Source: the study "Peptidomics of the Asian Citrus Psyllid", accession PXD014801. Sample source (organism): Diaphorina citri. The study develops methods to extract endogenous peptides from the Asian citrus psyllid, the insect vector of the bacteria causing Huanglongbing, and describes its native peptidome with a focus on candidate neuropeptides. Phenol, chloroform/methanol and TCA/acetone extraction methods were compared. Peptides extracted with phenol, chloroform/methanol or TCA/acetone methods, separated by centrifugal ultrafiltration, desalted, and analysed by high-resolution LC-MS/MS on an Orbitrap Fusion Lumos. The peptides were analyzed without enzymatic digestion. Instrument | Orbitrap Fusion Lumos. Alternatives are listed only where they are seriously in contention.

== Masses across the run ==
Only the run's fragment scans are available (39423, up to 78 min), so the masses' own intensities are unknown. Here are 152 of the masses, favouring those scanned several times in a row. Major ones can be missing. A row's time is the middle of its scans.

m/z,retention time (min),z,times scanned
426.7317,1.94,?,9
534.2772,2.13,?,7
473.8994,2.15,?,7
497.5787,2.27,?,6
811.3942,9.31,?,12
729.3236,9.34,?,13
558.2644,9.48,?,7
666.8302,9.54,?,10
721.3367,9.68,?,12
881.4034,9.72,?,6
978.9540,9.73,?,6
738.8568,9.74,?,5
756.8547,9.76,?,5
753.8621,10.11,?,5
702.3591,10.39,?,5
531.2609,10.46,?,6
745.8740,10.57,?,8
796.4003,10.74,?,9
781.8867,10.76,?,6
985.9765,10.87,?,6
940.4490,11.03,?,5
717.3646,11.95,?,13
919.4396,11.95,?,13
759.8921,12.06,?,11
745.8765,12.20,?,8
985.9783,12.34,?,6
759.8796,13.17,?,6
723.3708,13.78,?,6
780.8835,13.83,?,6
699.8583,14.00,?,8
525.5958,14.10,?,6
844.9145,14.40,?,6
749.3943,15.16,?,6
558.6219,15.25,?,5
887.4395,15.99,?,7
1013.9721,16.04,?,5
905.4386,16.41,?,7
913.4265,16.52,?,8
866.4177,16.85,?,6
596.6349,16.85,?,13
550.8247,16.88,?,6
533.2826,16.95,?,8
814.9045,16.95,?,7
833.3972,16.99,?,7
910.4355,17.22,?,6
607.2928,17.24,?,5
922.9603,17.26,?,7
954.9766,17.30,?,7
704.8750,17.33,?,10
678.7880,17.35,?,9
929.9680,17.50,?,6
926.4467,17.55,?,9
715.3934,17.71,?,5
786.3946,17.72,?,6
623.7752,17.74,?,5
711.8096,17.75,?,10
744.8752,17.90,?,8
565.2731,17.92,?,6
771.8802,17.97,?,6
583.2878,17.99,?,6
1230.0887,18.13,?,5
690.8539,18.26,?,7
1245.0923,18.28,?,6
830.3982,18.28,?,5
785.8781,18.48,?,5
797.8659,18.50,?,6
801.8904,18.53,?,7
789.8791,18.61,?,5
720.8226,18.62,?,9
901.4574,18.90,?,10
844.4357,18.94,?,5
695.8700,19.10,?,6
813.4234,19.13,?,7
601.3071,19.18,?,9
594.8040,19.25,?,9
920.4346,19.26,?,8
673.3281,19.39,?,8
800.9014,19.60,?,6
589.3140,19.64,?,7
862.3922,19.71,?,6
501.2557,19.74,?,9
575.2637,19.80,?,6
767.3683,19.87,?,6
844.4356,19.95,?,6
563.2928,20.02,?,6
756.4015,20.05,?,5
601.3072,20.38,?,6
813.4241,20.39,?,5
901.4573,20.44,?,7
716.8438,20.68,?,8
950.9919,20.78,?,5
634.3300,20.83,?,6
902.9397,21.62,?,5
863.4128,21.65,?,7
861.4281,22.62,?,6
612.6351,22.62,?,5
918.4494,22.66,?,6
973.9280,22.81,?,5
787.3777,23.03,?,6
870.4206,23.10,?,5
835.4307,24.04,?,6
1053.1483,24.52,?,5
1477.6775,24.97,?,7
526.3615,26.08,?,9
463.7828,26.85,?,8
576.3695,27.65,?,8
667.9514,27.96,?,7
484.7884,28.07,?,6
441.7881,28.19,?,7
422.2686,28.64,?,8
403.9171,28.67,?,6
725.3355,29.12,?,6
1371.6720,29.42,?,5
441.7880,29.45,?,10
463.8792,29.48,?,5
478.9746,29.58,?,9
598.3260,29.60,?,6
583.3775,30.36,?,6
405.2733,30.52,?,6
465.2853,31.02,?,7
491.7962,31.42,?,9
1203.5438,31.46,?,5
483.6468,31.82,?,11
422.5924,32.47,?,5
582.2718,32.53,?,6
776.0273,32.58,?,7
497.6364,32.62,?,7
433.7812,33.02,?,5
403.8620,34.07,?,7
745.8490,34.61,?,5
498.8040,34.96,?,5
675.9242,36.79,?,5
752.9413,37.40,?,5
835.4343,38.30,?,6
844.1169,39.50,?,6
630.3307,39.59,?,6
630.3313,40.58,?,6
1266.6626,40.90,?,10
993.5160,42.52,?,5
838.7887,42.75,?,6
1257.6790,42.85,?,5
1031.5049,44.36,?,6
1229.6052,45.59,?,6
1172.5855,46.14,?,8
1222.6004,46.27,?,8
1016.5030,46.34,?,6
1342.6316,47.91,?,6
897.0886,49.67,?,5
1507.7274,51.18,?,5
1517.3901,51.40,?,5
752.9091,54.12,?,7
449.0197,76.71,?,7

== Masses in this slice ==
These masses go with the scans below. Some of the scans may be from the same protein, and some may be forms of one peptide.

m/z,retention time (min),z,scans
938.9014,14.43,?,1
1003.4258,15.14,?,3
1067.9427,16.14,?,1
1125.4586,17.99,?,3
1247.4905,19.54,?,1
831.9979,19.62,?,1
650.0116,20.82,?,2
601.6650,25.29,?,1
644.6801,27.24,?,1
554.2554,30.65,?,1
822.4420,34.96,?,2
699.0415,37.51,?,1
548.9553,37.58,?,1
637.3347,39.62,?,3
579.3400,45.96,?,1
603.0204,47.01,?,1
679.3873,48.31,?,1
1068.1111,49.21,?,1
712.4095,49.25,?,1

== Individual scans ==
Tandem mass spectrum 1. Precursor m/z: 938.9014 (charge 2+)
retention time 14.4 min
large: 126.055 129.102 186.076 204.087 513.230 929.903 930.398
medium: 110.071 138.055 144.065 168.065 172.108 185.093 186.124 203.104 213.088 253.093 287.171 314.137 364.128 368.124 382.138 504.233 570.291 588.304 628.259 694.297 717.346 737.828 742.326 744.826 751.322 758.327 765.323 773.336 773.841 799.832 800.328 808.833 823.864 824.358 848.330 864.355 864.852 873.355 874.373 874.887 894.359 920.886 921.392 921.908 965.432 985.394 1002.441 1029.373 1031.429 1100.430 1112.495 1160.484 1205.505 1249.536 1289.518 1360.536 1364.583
Assigned peaks: 110.07 -> immonium H | 186.12 -> int GK | 203.10 -> a2+ | 213.09 -> b2-H2O+ | 253.09 -> int HD | 287.17 -> int TGK | 314.14 -> b3-H2O+ | 364.13 -> int EHD-H2O | 368.12 -> int DHD | 382.14 -> int EHD | 513.23 -> y4+ | 570.29 -> b6-H2O+ | 588.30 -> b6+ | 628.26 -> y5+ | 717.35 -> b7+ | 742.33 -> b13-H2O++ | 744.83 -> y12++ | 751.32 -> b13++ | 765.32 -> y6+ | 773.34 -> y13++ | 773.84 -> y13++ isotope | 799.83 -> b14-H2O++ | 800.33 -> b14-NH3++ | 808.83 -> b14++ | 823.86 -> y14++ | 824.36 -> y14++ isotope | 864.36 -> b15-H2O++ | 864.85 -> b15-NH3++ | 873.36 -> b15++ | 874.37 -> y15++ | 894.36 -> y7+ | 929.90 -> precursor-H2O++ | 930.40 -> precursor-NH3++ | 965.43 -> b9-H2O+ | 1031.43 -> y8+ | 1112.50 -> b10+ | 1249.54 -> b11+ | 1289.52 -> y10+ | 1360.54 -> y11+ | 1364.58 -> b12+
Proposed sequence: ETTGKAEEHEHDHDEL
Assignment confidence: 0.99
Source protein: Calreticulin (LOC103507061, A0A3Q0IT49)

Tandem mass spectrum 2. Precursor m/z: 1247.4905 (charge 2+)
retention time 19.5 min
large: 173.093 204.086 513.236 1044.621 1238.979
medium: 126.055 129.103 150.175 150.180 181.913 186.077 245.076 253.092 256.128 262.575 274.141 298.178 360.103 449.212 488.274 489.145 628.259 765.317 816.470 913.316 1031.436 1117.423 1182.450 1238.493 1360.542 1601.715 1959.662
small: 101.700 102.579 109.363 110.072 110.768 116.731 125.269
Relative to scan 1, the neutral mass is about 617.18 Da heavier. The peaks in common include that scan's y4+, y5+, y6+ and y11+. Shifted by that mass, divided by the ion's charge: that scan's b14++ to 1117.42 (b19++ here).
Assigned peaks: 110.07 -> immonium H | 245.08 -> b2+ | 360.10 -> b3+ | 489.15 -> b4+ | 513.24 -> y4+ | 628.26 -> y5+ | 765.32 -> y6+ | 1117.42 -> b19++ | 1238.49 -> precursor-H2O++ | 1238.98 -> precursor-NH3++ | 1360.54 -> y11+
Proposed sequence: DEDEEETTGKAEEHEHDHDEL
Assignment confidence: 0.90
Source protein: Calreticulin (LOC103507061, A0A3Q0IT49)

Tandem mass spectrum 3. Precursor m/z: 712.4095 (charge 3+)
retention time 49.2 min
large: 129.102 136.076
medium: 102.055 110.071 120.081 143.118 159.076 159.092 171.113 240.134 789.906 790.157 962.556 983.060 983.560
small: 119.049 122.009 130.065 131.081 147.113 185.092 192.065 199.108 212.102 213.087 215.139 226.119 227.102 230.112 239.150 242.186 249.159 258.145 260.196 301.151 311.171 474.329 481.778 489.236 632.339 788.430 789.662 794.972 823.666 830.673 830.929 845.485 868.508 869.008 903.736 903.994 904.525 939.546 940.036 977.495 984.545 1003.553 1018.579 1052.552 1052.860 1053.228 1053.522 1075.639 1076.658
Assigned peaks: 120.08 -> immonium F | 129.10 -> y1-H2O+ | 136.08 -> immonium Y | 143.12 -> a2+ | 147.11 -> y1+ | 171.11 -> b2+ | 212.10 -> int ASA-H2O | 230.11 -> int ASA | 240.13 -> b3-H2O+ | 242.19 -> y2-H2O+ | 258.15 -> b3+ | 260.20 -> y2+ | 301.15 -> int ASAA | 311.17 -> b4-H2O+ | 474.33 -> y4+ | 481.78 -> y8++ | 489.24 -> int PYID | 794.97 -> y14++ | 868.51 -> y15++ | 869.01 -> y15++ isotope | 939.55 -> y17++ | 962.56 -> y8+ | 983.06 -> y18++ | 983.56 -> y18++ isotope | 1018.58 -> y19++ | 1075.64 -> y9+
Proposed sequence: VASAAFGSLQKLPYIDTLLK
Assignment confidence: 0.99
Source protein: Cytochrome b-c1 complex subunit 2, mitochondrial (LOC103510564, A0A3Q0J125)

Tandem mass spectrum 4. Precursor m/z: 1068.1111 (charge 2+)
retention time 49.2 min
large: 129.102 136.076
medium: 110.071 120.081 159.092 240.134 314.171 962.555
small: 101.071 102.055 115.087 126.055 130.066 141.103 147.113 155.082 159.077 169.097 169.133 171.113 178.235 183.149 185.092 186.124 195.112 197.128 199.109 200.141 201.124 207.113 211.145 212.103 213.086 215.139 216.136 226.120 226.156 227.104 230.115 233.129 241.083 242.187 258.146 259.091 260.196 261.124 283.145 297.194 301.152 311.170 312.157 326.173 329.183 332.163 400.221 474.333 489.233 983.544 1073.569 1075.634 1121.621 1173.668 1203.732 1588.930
The same neutral mass as scan 3, at another charge and at about the same time. Shared peaks include that scan's b2+, b3+, y1+, y2+, y4+, y8+ and y9+.
Assigned peaks: 101.07 -> immonium Q | 120.08 -> immonium F | 129.10 -> y1-H2O+ | 136.08 -> immonium Y | 147.11 -> y1+ | 171.11 -> b2+ | 212.10 -> int ASA-H2O | 230.12 -> int ASA | 240.13 -> b3-H2O+ | 242.19 -> y2-H2O+ | 258.15 -> b3+ | 260.20 -> y2+ | 301.15 -> int ASAA | 311.17 -> b4-H2O+ | 329.18 -> b4+ | 400.22 -> b5+ | 474.33 -> y4+ | 489.23 -> int PYID | 962.56 -> y8+ | 1075.63 -> y9+ | 1173.67 -> b12+ | 1203.73 -> y10+ | 1588.93 -> y14+
Proposed sequence: VASAAFGSLQKLPYIDTLLK
Assignment confidence: 0.99
Source protein: Cytochrome b-c1 complex subunit 2, mitochondrial (LOC103510564, A0A3Q0J125)

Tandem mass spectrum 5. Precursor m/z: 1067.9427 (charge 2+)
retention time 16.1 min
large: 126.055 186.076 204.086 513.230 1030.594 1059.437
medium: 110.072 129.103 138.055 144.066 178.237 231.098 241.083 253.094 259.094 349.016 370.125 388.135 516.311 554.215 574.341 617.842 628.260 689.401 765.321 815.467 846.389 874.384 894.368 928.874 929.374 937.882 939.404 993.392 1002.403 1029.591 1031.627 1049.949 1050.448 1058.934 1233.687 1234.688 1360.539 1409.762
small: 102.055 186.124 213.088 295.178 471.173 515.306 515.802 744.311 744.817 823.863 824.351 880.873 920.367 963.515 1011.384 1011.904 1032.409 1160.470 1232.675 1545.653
Relative to scan 1, the neutral mass is about 258.08 Da heavier. Recurring here: scan 1's y4+, y5+, y6+, y7+, y11+, y12++, y14++ and y15++. Shifted by that mass, divided by the ion's charge: scan 1's b6+ to 846.39 (b8+ here), b14++ to 937.88 (b16++ here), b15++ to 1002.40 (b17++ here).
Assigned peaks: 102.06 -> a1+ | 110.07 -> immonium H | 186.12 -> int GK | 231.10 -> a2+ | 241.08 -> b2-H2O+ | 253.09 -> int HD | 259.09 -> b2+ | 370.13 -> b3-H2O+ | 388.14 -> b3+ | 471.17 -> b4-H2O+ | 513.23 -> y4+ | 628.26 -> y5+ | 744.82 -> y12++ | 765.32 -> y6+ | 823.86 -> y14++ | 846.39 -> b8+ | 874.38 -> y15++ | 894.37 -> y7+ | 928.87 -> b16-H2O++ | 929.37 -> b16-NH3++ | 937.88 -> b16++ | 993.39 -> b17-H2O++ | 1002.40 -> b17++ | 1058.93 -> precursor-H2O++ | 1059.44 -> precursor-NH3++ | 1160.47 -> y9+ | 1360.54 -> y11+ | 1545.65 -> y13+
Proposed sequence: EEETTGKAEEHEHDHDEL
Assignment confidence: 0.99
Source protein: Calreticulin (LOC103507061, A0A3Q0IT49)

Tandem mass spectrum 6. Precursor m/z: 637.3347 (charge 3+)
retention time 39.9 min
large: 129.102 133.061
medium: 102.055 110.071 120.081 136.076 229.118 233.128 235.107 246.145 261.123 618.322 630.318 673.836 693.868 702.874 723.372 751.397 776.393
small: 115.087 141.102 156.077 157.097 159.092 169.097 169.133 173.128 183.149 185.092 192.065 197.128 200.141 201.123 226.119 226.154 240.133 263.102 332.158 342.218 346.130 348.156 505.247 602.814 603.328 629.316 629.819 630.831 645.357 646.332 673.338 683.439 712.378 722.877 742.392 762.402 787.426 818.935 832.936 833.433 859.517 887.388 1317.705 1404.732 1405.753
Assigned peaks: 102.06 -> immonium E | 120.08 -> immonium F | 133.06 -> y1+ | 136.08 -> immonium Y | 157.10 -> int SP-CO | 173.13 -> int IS-CO | 185.09 -> int SP | 201.12 -> int IS | 229.12 -> y2-NH3+ | 233.13 -> int PY-CO | 235.11 -> a2+ | 246.15 -> y2+ | 261.12 -> int PY | 263.10 -> b2+ | 348.16 -> int SPY | 505.25 -> b4+ | 602.81 -> b10++ | 618.32 -> b5+ | 693.87 -> b12-H2O++ | 702.87 -> b12++ | 742.39 -> b13-H2O++ | 751.40 -> b13++ | 832.94 -> b14++ | 833.43 -> b14++ isotope | 859.52 -> b7+ | 1317.71 -> b11+ | 1404.73 -> b12+ | 1405.75 -> y12+
Proposed sequence: DFNKIKITEDISPYIN
Assignment confidence: 0.99
Source protein: Uncharacterized protein LOC108252709 isoform X1 (LOC108252709, A0A1S4EET8)

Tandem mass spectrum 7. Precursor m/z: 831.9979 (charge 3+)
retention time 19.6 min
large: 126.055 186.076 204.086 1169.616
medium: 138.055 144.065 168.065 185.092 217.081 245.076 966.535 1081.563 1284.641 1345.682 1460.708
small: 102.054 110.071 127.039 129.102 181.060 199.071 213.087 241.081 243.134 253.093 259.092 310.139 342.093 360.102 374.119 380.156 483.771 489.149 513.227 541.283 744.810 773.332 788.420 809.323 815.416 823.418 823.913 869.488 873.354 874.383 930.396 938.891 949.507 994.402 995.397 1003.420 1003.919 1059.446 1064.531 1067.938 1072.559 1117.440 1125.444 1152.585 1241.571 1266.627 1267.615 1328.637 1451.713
Same neutral mass as scan 2, in a different charge state and at about the same time. Shared peaks include scan 2's b2+, b3+, b4+, b19++ and y4+.
Assigned peaks: 102.05 -> immonium E | 110.07 -> immonium H | 217.08 -> a2+ | 243.13 -> y2-H2O+ | 245.08 -> b2+ | 342.09 -> b3-H2O+ | 360.10 -> b3+ | 489.15 -> b4+ | 513.23 -> y4+ | 744.81 -> y12++ | 773.33 -> y13++ | 874.38 -> y15++ | 930.40 -> y16-NH3++ | 938.89 -> y16++ | 994.40 -> y17-H2O++ | 1003.42 -> y17++ | 1003.92 -> y17++ isotope | 1059.45 -> y18-NH3++ | 1067.94 -> y18++ | 1117.44 -> b19++ | 1125.44 -> y19++
Proposed sequence: DEDEEETTGKAEEHEHDHDEL
Assignment confidence: 0.90
Source protein: Calreticulin (LOC103507061, A0A3Q0IT49)

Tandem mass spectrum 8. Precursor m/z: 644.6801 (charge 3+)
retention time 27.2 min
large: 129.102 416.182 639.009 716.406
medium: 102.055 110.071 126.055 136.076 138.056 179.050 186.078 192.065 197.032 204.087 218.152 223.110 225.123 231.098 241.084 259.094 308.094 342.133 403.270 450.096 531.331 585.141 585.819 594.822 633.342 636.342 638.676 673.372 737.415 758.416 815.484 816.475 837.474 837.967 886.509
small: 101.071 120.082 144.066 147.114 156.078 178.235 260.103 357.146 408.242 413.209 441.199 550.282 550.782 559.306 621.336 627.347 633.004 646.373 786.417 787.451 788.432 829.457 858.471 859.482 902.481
Assigned peaks: 101.07 -> immonium Q | 102.06 -> a1+ | 129.10 -> y1-H2O+ | 147.11 -> y1+ | 218.15 -> y2+ | 231.10 -> a2+ | 241.08 -> b2-H2O+ | 259.09 -> b2+ | 342.13 -> b3-H2O+ | 403.27 -> y4+ | 408.24 -> y8++ | 441.20 -> b4-H2O+ | 531.33 -> y5+ | 550.28 -> b10-H2O++ | 550.78 -> b10-H2O++ isotope | 638.68 -> precursor-H2O+++ | 639.01 -> precursor-NH3+++ | 673.37 -> y13++ | 716.41 -> y7+ | 737.42 -> y14++ | 815.48 -> y8+ | 837.47 -> y16++ | 886.51 -> y9+
Proposed sequence: EETVKKAMEAVANQGKAK
Assignment confidence: 0.99
Source protein: phosphoglycerate mutase (2,3-diphosphoglycerate-dependent) (LOC113467714, A0A3Q0IUE3)

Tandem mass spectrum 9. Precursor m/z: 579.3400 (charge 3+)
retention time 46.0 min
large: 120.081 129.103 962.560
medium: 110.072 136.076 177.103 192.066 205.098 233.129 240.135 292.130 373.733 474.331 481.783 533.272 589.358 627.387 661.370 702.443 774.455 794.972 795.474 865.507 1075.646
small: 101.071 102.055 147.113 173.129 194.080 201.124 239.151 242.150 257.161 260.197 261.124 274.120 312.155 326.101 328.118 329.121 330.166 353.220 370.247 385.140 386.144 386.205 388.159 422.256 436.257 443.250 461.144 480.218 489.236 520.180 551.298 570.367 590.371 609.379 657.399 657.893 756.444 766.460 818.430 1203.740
Against scan 3, this peptide measures about 399.21 Da lighter. The peaks in common include that scan's y1+, y2+, y4+, y8+, y8++, y9+ and y14++.
Assigned peaks: 101.07 -> immonium Q | 120.08 -> immonium F | 129.10 -> y1-H2O+ | 136.08 -> immonium Y | 147.11 -> y1+ | 173.13 -> int SL-CO | 177.10 -> a2+ | 201.12 -> int SL | 205.10 -> b2+ | 233.13 -> int PY-CO | 242.15 -> int LQ | 257.16 -> int QK | 260.20 -> y2+ | 261.12 -> int PY | 274.12 -> b3-H2O+ | 292.13 -> b3+ | 312.16 -> int IDT-H2O | 330.17 -> int IDT | 370.25 -> int LQK | 386.21 -> int GSLQ | 436.26 -> b8++ | 443.25 -> int IDTL | 474.33 -> y4+ | 481.78 -> y8++ | 489.24 -> int PYID | 533.27 -> b5+ | 589.36 -> y5+ | 657.40 -> y11-H2O++ | 657.89 -> y11-NH3++ | 661.37 -> b6+ | 702.44 -> y6+ | 756.44 -> b7-H2O+ | 766.46 -> y13++ | 774.46 -> b7+ | 794.97 -> y14++ | 795.47 -> y14++ isotope | 865.51 -> y7+ | 962.56 -> y8+ | 1075.65 -> y9+ | 1203.74 -> y10+
Proposed sequence: FGSLQKLPYIDTLLK
Assignment confidence: 0.99
Source protein: Cytochrome b-c1 complex subunit 2, mitochondrial (LOC103510564, A0A3Q0J125)

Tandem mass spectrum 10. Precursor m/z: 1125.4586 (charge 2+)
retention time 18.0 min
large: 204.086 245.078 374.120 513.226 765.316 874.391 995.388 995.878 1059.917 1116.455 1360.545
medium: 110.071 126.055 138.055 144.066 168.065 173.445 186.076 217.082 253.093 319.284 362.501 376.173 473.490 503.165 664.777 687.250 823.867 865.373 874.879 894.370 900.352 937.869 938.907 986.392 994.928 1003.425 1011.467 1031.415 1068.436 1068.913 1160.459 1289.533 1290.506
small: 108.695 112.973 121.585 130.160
Relative to scan 5, the neutral mass is about 115.03 Da heavier. Shared peaks include scan 5's y4+, y6+, y7+, y9+, y11+, y14++ and y15++. Moved by the same mass, divided by the ion's charge: scan 5's b2+ to 374.12 (b3+ here), b3+ to 503.17 (b4+ here), b16++ to 995.39 (b17++ here), b17++ to 1059.92 (b18++ here).
Assigned peaks: 110.07 -> immonium H | 217.08 -> a2+ | 245.08 -> b2+ | 253.09 -> int HD | 374.12 -> b3+ | 376.17 -> y3+ | 503.17 -> b4+ | 513.23 -> y4+ | 687.25 -> b6-H2O+ | 765.32 -> y6+ | 823.87 -> y14++ | 865.37 -> y15-H2O++ | 874.39 -> y15++ | 894.37 -> y7+ | 937.87 -> b16++ | 938.91 -> y16++ | 986.39 -> b17-H2O++ | 994.93 -> y17-NH3++ | 995.39 -> b17++ | 1003.43 -> y17++ | 1031.42 -> y8+ | 1059.92 -> b18++ | 1116.46 -> precursor-H2O++ | 1160.46 -> y9+ | 1360.55 -> y11+
Proposed sequence: DEEETTGKAEEHEHDHDEL
Assignment confidence: 0.99
Source protein: Calreticulin (LOC103507061, A0A3Q0IT49)

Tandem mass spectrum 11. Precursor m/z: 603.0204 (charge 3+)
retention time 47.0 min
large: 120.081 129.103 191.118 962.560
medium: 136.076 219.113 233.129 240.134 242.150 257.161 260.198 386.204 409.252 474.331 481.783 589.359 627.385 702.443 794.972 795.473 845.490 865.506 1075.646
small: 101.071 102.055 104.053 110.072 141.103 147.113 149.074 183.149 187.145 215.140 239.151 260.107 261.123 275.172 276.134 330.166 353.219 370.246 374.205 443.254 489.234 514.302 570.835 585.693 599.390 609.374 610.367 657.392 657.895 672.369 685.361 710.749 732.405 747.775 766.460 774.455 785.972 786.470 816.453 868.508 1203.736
Compared with scan 9, this peptide measures about 71.04 Da heavier. The peaks in common include that scan's y6+, y7+, y8+, y8++, y9+, y10+, y13++ and y14++. Moved by the same mass: that scan's b2+ to 276.13 (b3+ here), b6+ to 732.41 (b7+ here), b7+ to 845.49 (b8+ here).
Assigned peaks: 101.07 -> immonium Q | 120.08 -> immonium F | 129.10 -> y1-H2O+ | 136.08 -> immonium Y | 147.11 -> y1+ | 187.15 -> y3++ | 191.12 -> a2+ | 215.14 -> int TL | 219.11 -> b2+ | 233.13 -> int PY-CO | 242.15 -> int LQ | 257.16 -> int QK | 260.20 -> y2+ | 261.12 -> int PY | 276.13 -> b3+ | 330.17 -> int IDT | 370.25 -> int LQK | 374.21 -> int LPY | 386.20 -> int GSLQ | 443.25 -> int IDTL | 474.33 -> y4+ | 481.78 -> y8++ | 489.23 -> int PYID | 589.36 -> y5+ | 657.39 -> y11-H2O++ | 657.90 -> y11-NH3++ | 702.44 -> y6+ | 732.41 -> b7+ | 766.46 -> y13++ | 785.97 -> y14-H2O++ | 786.47 -> y14-H2O++ isotope | 794.97 -> y14++ | 795.47 -> y14++ isotope | 845.49 -> b8+ | 865.51 -> y7+ | 868.51 -> y15++ | 962.56 -> y8+ | 1075.65 -> y9+ | 1203.74 -> y10+
Proposed sequence: AFGSLQKLPYIDTLLK
Assignment confidence: 0.99
Source protein: Cytochrome b-c1 complex subunit 2, mitochondrial (LOC103510564, A0A3Q0J125)

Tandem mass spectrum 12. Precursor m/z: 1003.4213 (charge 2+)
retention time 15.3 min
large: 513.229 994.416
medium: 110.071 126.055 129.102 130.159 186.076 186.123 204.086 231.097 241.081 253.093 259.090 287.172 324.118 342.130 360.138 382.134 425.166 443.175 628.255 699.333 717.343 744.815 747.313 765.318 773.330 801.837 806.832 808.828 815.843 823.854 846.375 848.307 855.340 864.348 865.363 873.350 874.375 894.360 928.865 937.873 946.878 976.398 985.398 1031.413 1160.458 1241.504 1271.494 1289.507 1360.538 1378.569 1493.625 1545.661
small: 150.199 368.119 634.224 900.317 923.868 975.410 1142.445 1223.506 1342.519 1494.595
Against scan 1, the neutral mass is about 129.04 Da heavier. The peaks in common include that scan's y7+, y8+, y10+, y11+, y12++, y13++, y14++ and y15++. Shifted by that mass, divided by the ion's charge: that scan's b6+ to 717.34 (b7+ here), b7+ to 846.38 (b8+ here), b11+ to 1378.57 (b12+ here), b12+ to 1493.63 (b13+ here), b13++ to 815.84 (b14++ here).
Assigned peaks: 110.07 -> immonium H | 186.12 -> int GK | 231.10 -> a2+ | 241.08 -> b2-H2O+ | 253.09 -> int HD | 259.09 -> b2+ | 287.17 -> int TGK | 342.13 -> b3-H2O+ | 360.14 -> b3+ | 368.12 -> int DHD | 382.13 -> int EHD | 443.18 -> b4-H2O+ | 513.23 -> y4+ | 628.26 -> y5+ | 699.33 -> b7-H2O+ | 717.34 -> b7+ | 744.82 -> y12++ | 747.31 -> b13++ | 765.32 -> y6+ | 773.33 -> y13++ | 806.83 -> b14-H2O++ | 815.84 -> b14++ | 823.85 -> y14++ | 846.38 -> b8+ | 864.35 -> b15-H2O++ | 865.36 -> y15-H2O++ | 873.35 -> b15++ | 874.38 -> y15++ | 894.36 -> y7+ | 928.87 -> b16-H2O++ | 937.87 -> b16++ | 975.41 -> b9+ | 994.42 -> precursor-H2O++ | 1031.41 -> y8+ | 1142.45 -> y9-H2O+ | 1160.46 -> y9+ | 1223.51 -> b11-H2O+ | 1241.50 -> b11+ | 1271.49 -> y10-H2O+ | 1289.51 -> y10+ | 1342.52 -> y11-H2O+ | 1360.54 -> y11+ | 1378.57 -> b12+ | 1493.63 -> b13+ | 1545.66 -> y13+
Proposed sequence: EETTGKAEEHEHDHDEL
Assignment confidence: 0.99
Source protein: Calreticulin (LOC103507061, A0A3Q0IT49)

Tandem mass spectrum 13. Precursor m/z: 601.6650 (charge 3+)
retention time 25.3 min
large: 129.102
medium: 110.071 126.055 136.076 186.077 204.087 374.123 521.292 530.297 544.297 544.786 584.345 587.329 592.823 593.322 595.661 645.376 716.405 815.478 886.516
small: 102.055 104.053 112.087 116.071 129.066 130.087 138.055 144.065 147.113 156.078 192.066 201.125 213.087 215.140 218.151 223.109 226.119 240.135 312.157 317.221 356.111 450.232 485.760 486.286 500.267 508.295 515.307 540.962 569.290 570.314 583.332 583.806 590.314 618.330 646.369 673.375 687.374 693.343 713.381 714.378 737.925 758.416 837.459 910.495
Against scan 8, the neutral mass is about 129.05 Da lighter. The peaks in common include scan 8's y1+, y2+, y7+, y8+, y9+, y13++ and y16++.
Assigned peaks: 102.06 -> a1+ | 104.05 -> immonium M | 129.10 -> y1-H2O+ | 130.09 -> y1-NH3+ | 147.11 -> y1+ | 201.13 -> y2-NH3+ | 213.09 -> b2-H2O+ | 218.15 -> y2+ | 312.16 -> b3-H2O+ | 450.23 -> b8-H2O++ | 485.76 -> b9-H2O++ | 544.30 -> b10++ | 595.66 -> precursor-H2O+++ | 645.38 -> y6+ | 673.38 -> y13++ | 716.41 -> y7+ | 815.48 -> y8+ | 837.46 -> y16++ | 886.52 -> y9+
Proposed sequence: ETVKKAMEAVANQGKAK
Assignment confidence: 0.99
Source protein: phosphoglycerate mutase (2,3-diphosphoglycerate-dependent) (LOC113467714, A0A3Q0IUE3)

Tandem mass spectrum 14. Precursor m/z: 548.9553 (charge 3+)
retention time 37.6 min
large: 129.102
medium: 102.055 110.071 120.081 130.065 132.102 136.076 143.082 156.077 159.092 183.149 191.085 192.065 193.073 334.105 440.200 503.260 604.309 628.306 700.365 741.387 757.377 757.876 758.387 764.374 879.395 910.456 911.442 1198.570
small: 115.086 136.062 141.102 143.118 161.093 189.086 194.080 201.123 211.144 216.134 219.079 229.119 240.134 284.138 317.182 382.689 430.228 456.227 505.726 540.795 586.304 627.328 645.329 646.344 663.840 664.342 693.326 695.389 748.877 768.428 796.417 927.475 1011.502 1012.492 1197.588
Assigned peaks: 102.06 -> immonium E | 132.10 -> y1+ | 159.09 -> b3++ | 161.09 -> a2+ | 189.09 -> b2+ | 229.12 -> y2-NH3+ | 317.18 -> b3+ | 503.26 -> b4+ | 586.30 -> b5-H2O+ | 604.31 -> b5+ | 627.33 -> y5-H2O+ | 628.31 -> y5-NH3+ | 645.33 -> y5+ | 700.37 -> b11++ | 741.39 -> y6-NH3+ | 748.88 -> b12-NH3++ | 757.38 -> b12++ | 927.48 -> y7-NH3+
Proposed sequence: TSKWTPWLRNENI
Assignment confidence: 0.99
Source protein: Neuropeptide CNMamide (A0A2U9PG59)

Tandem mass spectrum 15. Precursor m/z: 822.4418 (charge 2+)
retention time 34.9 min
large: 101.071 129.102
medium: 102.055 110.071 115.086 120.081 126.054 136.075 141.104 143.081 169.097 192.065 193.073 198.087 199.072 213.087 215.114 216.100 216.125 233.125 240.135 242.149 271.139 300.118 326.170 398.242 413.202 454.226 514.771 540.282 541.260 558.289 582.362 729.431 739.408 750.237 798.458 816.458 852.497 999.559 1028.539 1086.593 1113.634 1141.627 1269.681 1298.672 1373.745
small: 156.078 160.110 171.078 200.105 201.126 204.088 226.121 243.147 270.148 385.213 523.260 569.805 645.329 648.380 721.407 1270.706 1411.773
Assigned peaks: 101.07 -> immonium Q | 115.09 -> a2+ | 120.08 -> immonium F | 143.08 -> b2+ | 215.11 -> y2-H2O+ | 216.10 -> y2-NH3+ | 233.13 -> y2+ | 243.15 -> a3+ | 271.14 -> b3+ | 300.12 -> int SPD | 326.17 -> int PDI | 398.24 -> int PATK | 413.20 -> int SPDI | 523.26 -> b6-NH3+ | 540.28 -> b6+ | 541.26 -> y5-NH3+ | 558.29 -> y5+ | 582.36 -> int PATKAL | 645.33 -> y6+ | 721.41 -> b8-H2O+ | 739.41 -> b8+ | 852.50 -> b9+ | 999.56 -> b10+ | 1086.59 -> b11+ | 1298.67 -> b13+ | 1373.75 -> y13+ | 1411.77 -> b14+
Proposed sequence: AAQPATKALFSPDIQS-(amid)
Assignment confidence: 0.99
Source protein: Cytochrome b-c1 complex subunit 2, mitochondrial (LOC103510564, A0A3Q0J125)

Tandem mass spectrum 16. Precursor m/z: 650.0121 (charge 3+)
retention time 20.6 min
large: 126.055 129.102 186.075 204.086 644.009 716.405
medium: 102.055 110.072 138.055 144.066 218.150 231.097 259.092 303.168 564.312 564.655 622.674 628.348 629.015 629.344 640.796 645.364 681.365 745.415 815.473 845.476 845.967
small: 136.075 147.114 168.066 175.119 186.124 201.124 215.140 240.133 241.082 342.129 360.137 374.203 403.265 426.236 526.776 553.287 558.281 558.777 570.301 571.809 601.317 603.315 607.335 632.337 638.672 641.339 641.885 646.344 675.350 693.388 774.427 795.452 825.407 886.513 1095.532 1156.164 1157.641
Relative to scan 8, this peptide measures about 16.00 Da heavier. The peaks in common include scan 8's b2+, y1+, y2+, y4+, y7+, y8+ and y9+. Shifted by that mass, divided by the ion's charge: that scan's y13++ to 681.37, y14++ to 745.42, y16++ to 845.48.
Assigned peaks: 102.06 -> a1+ | 129.10 -> y1-H2O+ | 147.11 -> y1+ | 201.12 -> y2-NH3+ | 218.15 -> y2+ | 231.10 -> a2+ | 241.08 -> b2-H2O+ | 259.09 -> b2+ | 342.13 -> b3-H2O+ | 360.14 -> b3+ | 403.27 -> y4+ | 558.28 -> b10-H2O++ | 558.78 -> b10-NH3++ | 628.35 -> y6-NH3+ | 644.01 -> precursor-H2O+++ | 645.36 -> y6+ | 681.37 -> y13++ | 716.41 -> y7+ | 745.42 -> y14++ | 815.47 -> y8+ | 845.48 -> y16++ | 886.51 -> y9+
Proposed sequence: EETVKKAM(ox)EAVANQGKAK
Assignment confidence: 0.99
Source protein: phosphoglycerate mutase (2,3-diphosphoglycerate-dependent) (LOC113467714, A0A3Q0IUE3)

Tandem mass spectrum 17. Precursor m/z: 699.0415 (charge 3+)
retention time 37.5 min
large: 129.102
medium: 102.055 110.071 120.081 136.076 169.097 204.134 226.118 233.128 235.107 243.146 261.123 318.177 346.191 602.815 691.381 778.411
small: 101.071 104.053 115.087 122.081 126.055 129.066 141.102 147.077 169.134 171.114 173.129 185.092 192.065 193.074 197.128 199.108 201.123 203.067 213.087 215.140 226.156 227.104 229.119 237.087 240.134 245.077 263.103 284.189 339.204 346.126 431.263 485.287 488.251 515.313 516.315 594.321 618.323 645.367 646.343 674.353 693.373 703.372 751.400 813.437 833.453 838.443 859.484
Compared with scan 6, this peptide measures about 185.12 Da heavier. Shared peaks include that scan's b2+, b5+, b10++ and b13++. Shifted by that mass: that scan's y1+ to 318.18 (y3+ here), y2+ to 431.26 (y4+ here).
Assigned peaks: 102.06 -> immonium E | 120.08 -> immonium F | 136.08 -> immonium Y | 204.13 -> y2+ | 235.11 -> a2+ | 263.10 -> b2+ | 318.18 -> y3+ | 346.13 -> int TED | 346.19 -> y6++ | 431.26 -> y4+ | 488.25 -> int PYIN | 594.32 -> y5+ | 602.82 -> b10++ | 618.32 -> b5+ | 674.35 -> y6-NH3+ | 691.38 -> y6+ | 693.37 -> precursor-NH3+++ | 751.40 -> b13++ | 778.41 -> y7+
Proposed sequence: DFNKIKITEDISPYINKG
Assignment confidence: 0.99
Source protein: Uncharacterized protein LOC108252709 isoform X1 (LOC108252709, A0A1S4EET8)

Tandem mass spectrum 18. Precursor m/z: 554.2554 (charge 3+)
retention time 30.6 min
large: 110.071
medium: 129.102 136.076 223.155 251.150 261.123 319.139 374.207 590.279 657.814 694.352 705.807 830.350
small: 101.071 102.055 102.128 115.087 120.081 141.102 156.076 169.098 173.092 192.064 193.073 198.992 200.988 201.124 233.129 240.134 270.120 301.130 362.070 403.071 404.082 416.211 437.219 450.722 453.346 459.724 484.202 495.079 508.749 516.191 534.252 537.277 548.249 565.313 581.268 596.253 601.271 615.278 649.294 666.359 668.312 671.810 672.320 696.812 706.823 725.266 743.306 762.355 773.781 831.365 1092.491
Assigned peaks: 102.06 -> immonium E | 110.07 -> immonium H | 120.08 -> immonium F | 136.08 -> immonium Y | 223.16 -> a2+ | 251.15 -> b2+ | 270.12 -> y4++ | 301.13 -> y2-H2O+ | 319.14 -> y2+ | 416.21 -> b8++ | 450.72 -> b9-H2O++ | 459.72 -> b9++ | 484.20 -> y8++ | 548.25 -> precursor-H2O+++ | 565.31 -> b6+ | 581.27 -> b12-H2O++ | 590.28 -> b12++ | 596.25 -> y5+ | 666.36 -> a7+ | 671.81 -> b13++ | 694.35 -> b7+ | 696.81 -> y13-H2O++ | 705.81 -> y13++ | 743.31 -> y6+ | 762.36 -> y14++ | 830.35 -> y7+
Proposed sequence: HIGSGLEHSFGGYHY
Assignment confidence: 0.99
Source protein: Skin secretory protein xP2-like (LOC103513981, A0A3Q0J823)

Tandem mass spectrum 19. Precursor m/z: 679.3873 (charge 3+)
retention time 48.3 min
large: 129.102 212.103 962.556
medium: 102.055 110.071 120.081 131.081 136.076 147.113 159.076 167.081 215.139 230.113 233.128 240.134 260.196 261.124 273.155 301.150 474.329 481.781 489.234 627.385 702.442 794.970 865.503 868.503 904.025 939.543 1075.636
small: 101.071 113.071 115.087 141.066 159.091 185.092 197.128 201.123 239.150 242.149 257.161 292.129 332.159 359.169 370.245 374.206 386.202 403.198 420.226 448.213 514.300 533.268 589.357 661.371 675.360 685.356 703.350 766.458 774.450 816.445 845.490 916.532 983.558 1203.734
Compared with scan 3, the neutral mass is about 99.07 Da lighter. Recurring here: scan 3's y2+, y4+, y8+, y8++, y9+, y14++, y15++ and y17++. Moved by the same mass: scan 3's b3+ to 159.08 (b2+ here).
Assigned peaks: 101.07 -> immonium Q | 120.08 -> immonium F | 129.10 -> y1-H2O+ | 131.08 -> a2+ | 136.08 -> immonium Y | 141.07 -> b2-H2O+ | 147.11 -> y1+ | 159.08 -> b2+ | 197.13 -> int TL-H2O | 201.12 -> int SL | 212.10 -> b3-H2O+ | 215.14 -> int TL | 230.11 -> b3+ | 233.13 -> int PY-CO | 242.15 -> int LQ | 257.16 -> int QK | 260.20 -> y2+ | 261.12 -> int PY | 273.16 -> a4+ | 292.13 -> int FGS | 301.15 -> b4+ | 370.25 -> int LQK | 374.21 -> int LPY | 386.20 -> int GSLQ | 474.33 -> y4+ | 481.78 -> y8++ | 489.23 -> int PYID | 589.36 -> y5+ | 702.44 -> y6+ | 766.46 -> y13++ | 794.97 -> y14++ | 865.50 -> y7+ | 868.50 -> y15++ | 904.03 -> y16++ | 939.54 -> y17++ | 962.56 -> y8+ | 1075.64 -> y9+ | 1203.73 -> y10+
Proposed sequence: ASAAFGSLQKLPYIDTLLK
Assignment confidence: 0.99
Source protein: Cytochrome b-c1 complex subunit 2, mitochondrial (LOC103510564, A0A3Q0J125)

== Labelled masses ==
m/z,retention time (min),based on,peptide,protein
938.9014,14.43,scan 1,ETTGKAEEHEHDHDEL,Calreticulin (A0A3Q0IT49)
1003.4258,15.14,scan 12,EETTGKAEEHEHDHDEL,Calreticulin (A0A3Q0IT49)
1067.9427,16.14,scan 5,EEETTGKAEEHEHDHDEL,Calreticulin (A0A3Q0IT49)
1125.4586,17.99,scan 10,DEEETTGKAEEHEHDHDEL,Calreticulin (A0A3Q0IT49)
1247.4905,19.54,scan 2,DEDEEETTGKAEEHEHDHDEL,Calreticulin (A0A3Q0IT49)
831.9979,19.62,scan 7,DEDEEETTGKAEEHEHDHDEL,Calreticulin (A0A3Q0IT49)
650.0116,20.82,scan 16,EETVKKAM(ox)EAVANQGKAK,"phosphoglycerate mutase (2,3-diphosphoglycerate-dependent) (A0A3Q0IUE3)"
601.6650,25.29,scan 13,ETVKKAMEAVANQGKAK,"phosphoglycerate mutase (2,3-diphosphoglycerate-dependent) (A0A3Q0IUE3)"
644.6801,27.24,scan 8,EETVKKAMEAVANQGKAK,"phosphoglycerate mutase (2,3-diphosphoglycerate-dependent) (A0A3Q0IUE3)"
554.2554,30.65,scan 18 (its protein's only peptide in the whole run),HIGSGLEHSFGGYHY,Skin secretory protein xP2-like (A0A3Q0J823) (rests on one peptide)
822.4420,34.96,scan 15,AAQPATKALFSPDIQS-(amid),"Cytochrome b-c1 complex subunit 2, mitochondrial (A0A3Q0J125)"
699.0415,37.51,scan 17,DFNKIKITEDISPYINKG,Uncharacterized protein LOC108252709 isoform X1 (A0A1S4EET8)
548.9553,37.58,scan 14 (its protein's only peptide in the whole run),TSKWTPWLRNENI,Neuropeptide CNMamide (A0A2U9PG59) (rests on one peptide)
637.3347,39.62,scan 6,DFNKIKITEDISPYIN,Uncharacterized protein LOC108252709 isoform X1 (A0A1S4EET8)
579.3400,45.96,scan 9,FGSLQKLPYIDTLLK,"Cytochrome b-c1 complex subunit 2, mitochondrial (A0A3Q0J125)"
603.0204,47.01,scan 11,AFGSLQKLPYIDTLLK,"Cytochrome b-c1 complex subunit 2, mitochondrial (A0A3Q0J125)"
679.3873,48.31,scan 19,ASAAFGSLQKLPYIDTLLK,"Cytochrome b-c1 complex subunit 2, mitochondrial (A0A3Q0J125)"
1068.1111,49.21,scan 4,VASAAFGSLQKLPYIDTLLK,"Cytochrome b-c1 complex subunit 2, mitochondrial (A0A3Q0J125)"
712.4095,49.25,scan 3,VASAAFGSLQKLPYIDTLLK,"Cytochrome b-c1 complex subunit 2, mitochondrial (A0A3Q0J125)"

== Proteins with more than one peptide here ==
- Scans 1, 2, 5, 7, 10 and 12: 5 peptides of Calreticulin (LOC103507061, A0A3Q0IT49). These scans cover residues 359-379 of its 379 residues.
- Scans 3, 4, 9, 11, 15 and 19: 5 peptides of Cytochrome b-c1 complex subunit 2, mitochondrial (LOC103510564, A0A3Q0J125). These scans cover residues 19-34 and 366-385 of its 385 residues.
- Scans 6 and 17: 2 peptides of Uncharacterized protein LOC108252709 isoform X1 (LOC108252709, A0A1S4EET8). These scans cover residues 259-276 of its 372 residues.
- Scans 8, 13 and 16: 2 peptides of phosphoglycerate mutase (2,3-diphosphoglycerate-dependent) (LOC113467714, A0A3Q0IUE3). These scans cover residues 85-102 of its 102 residues.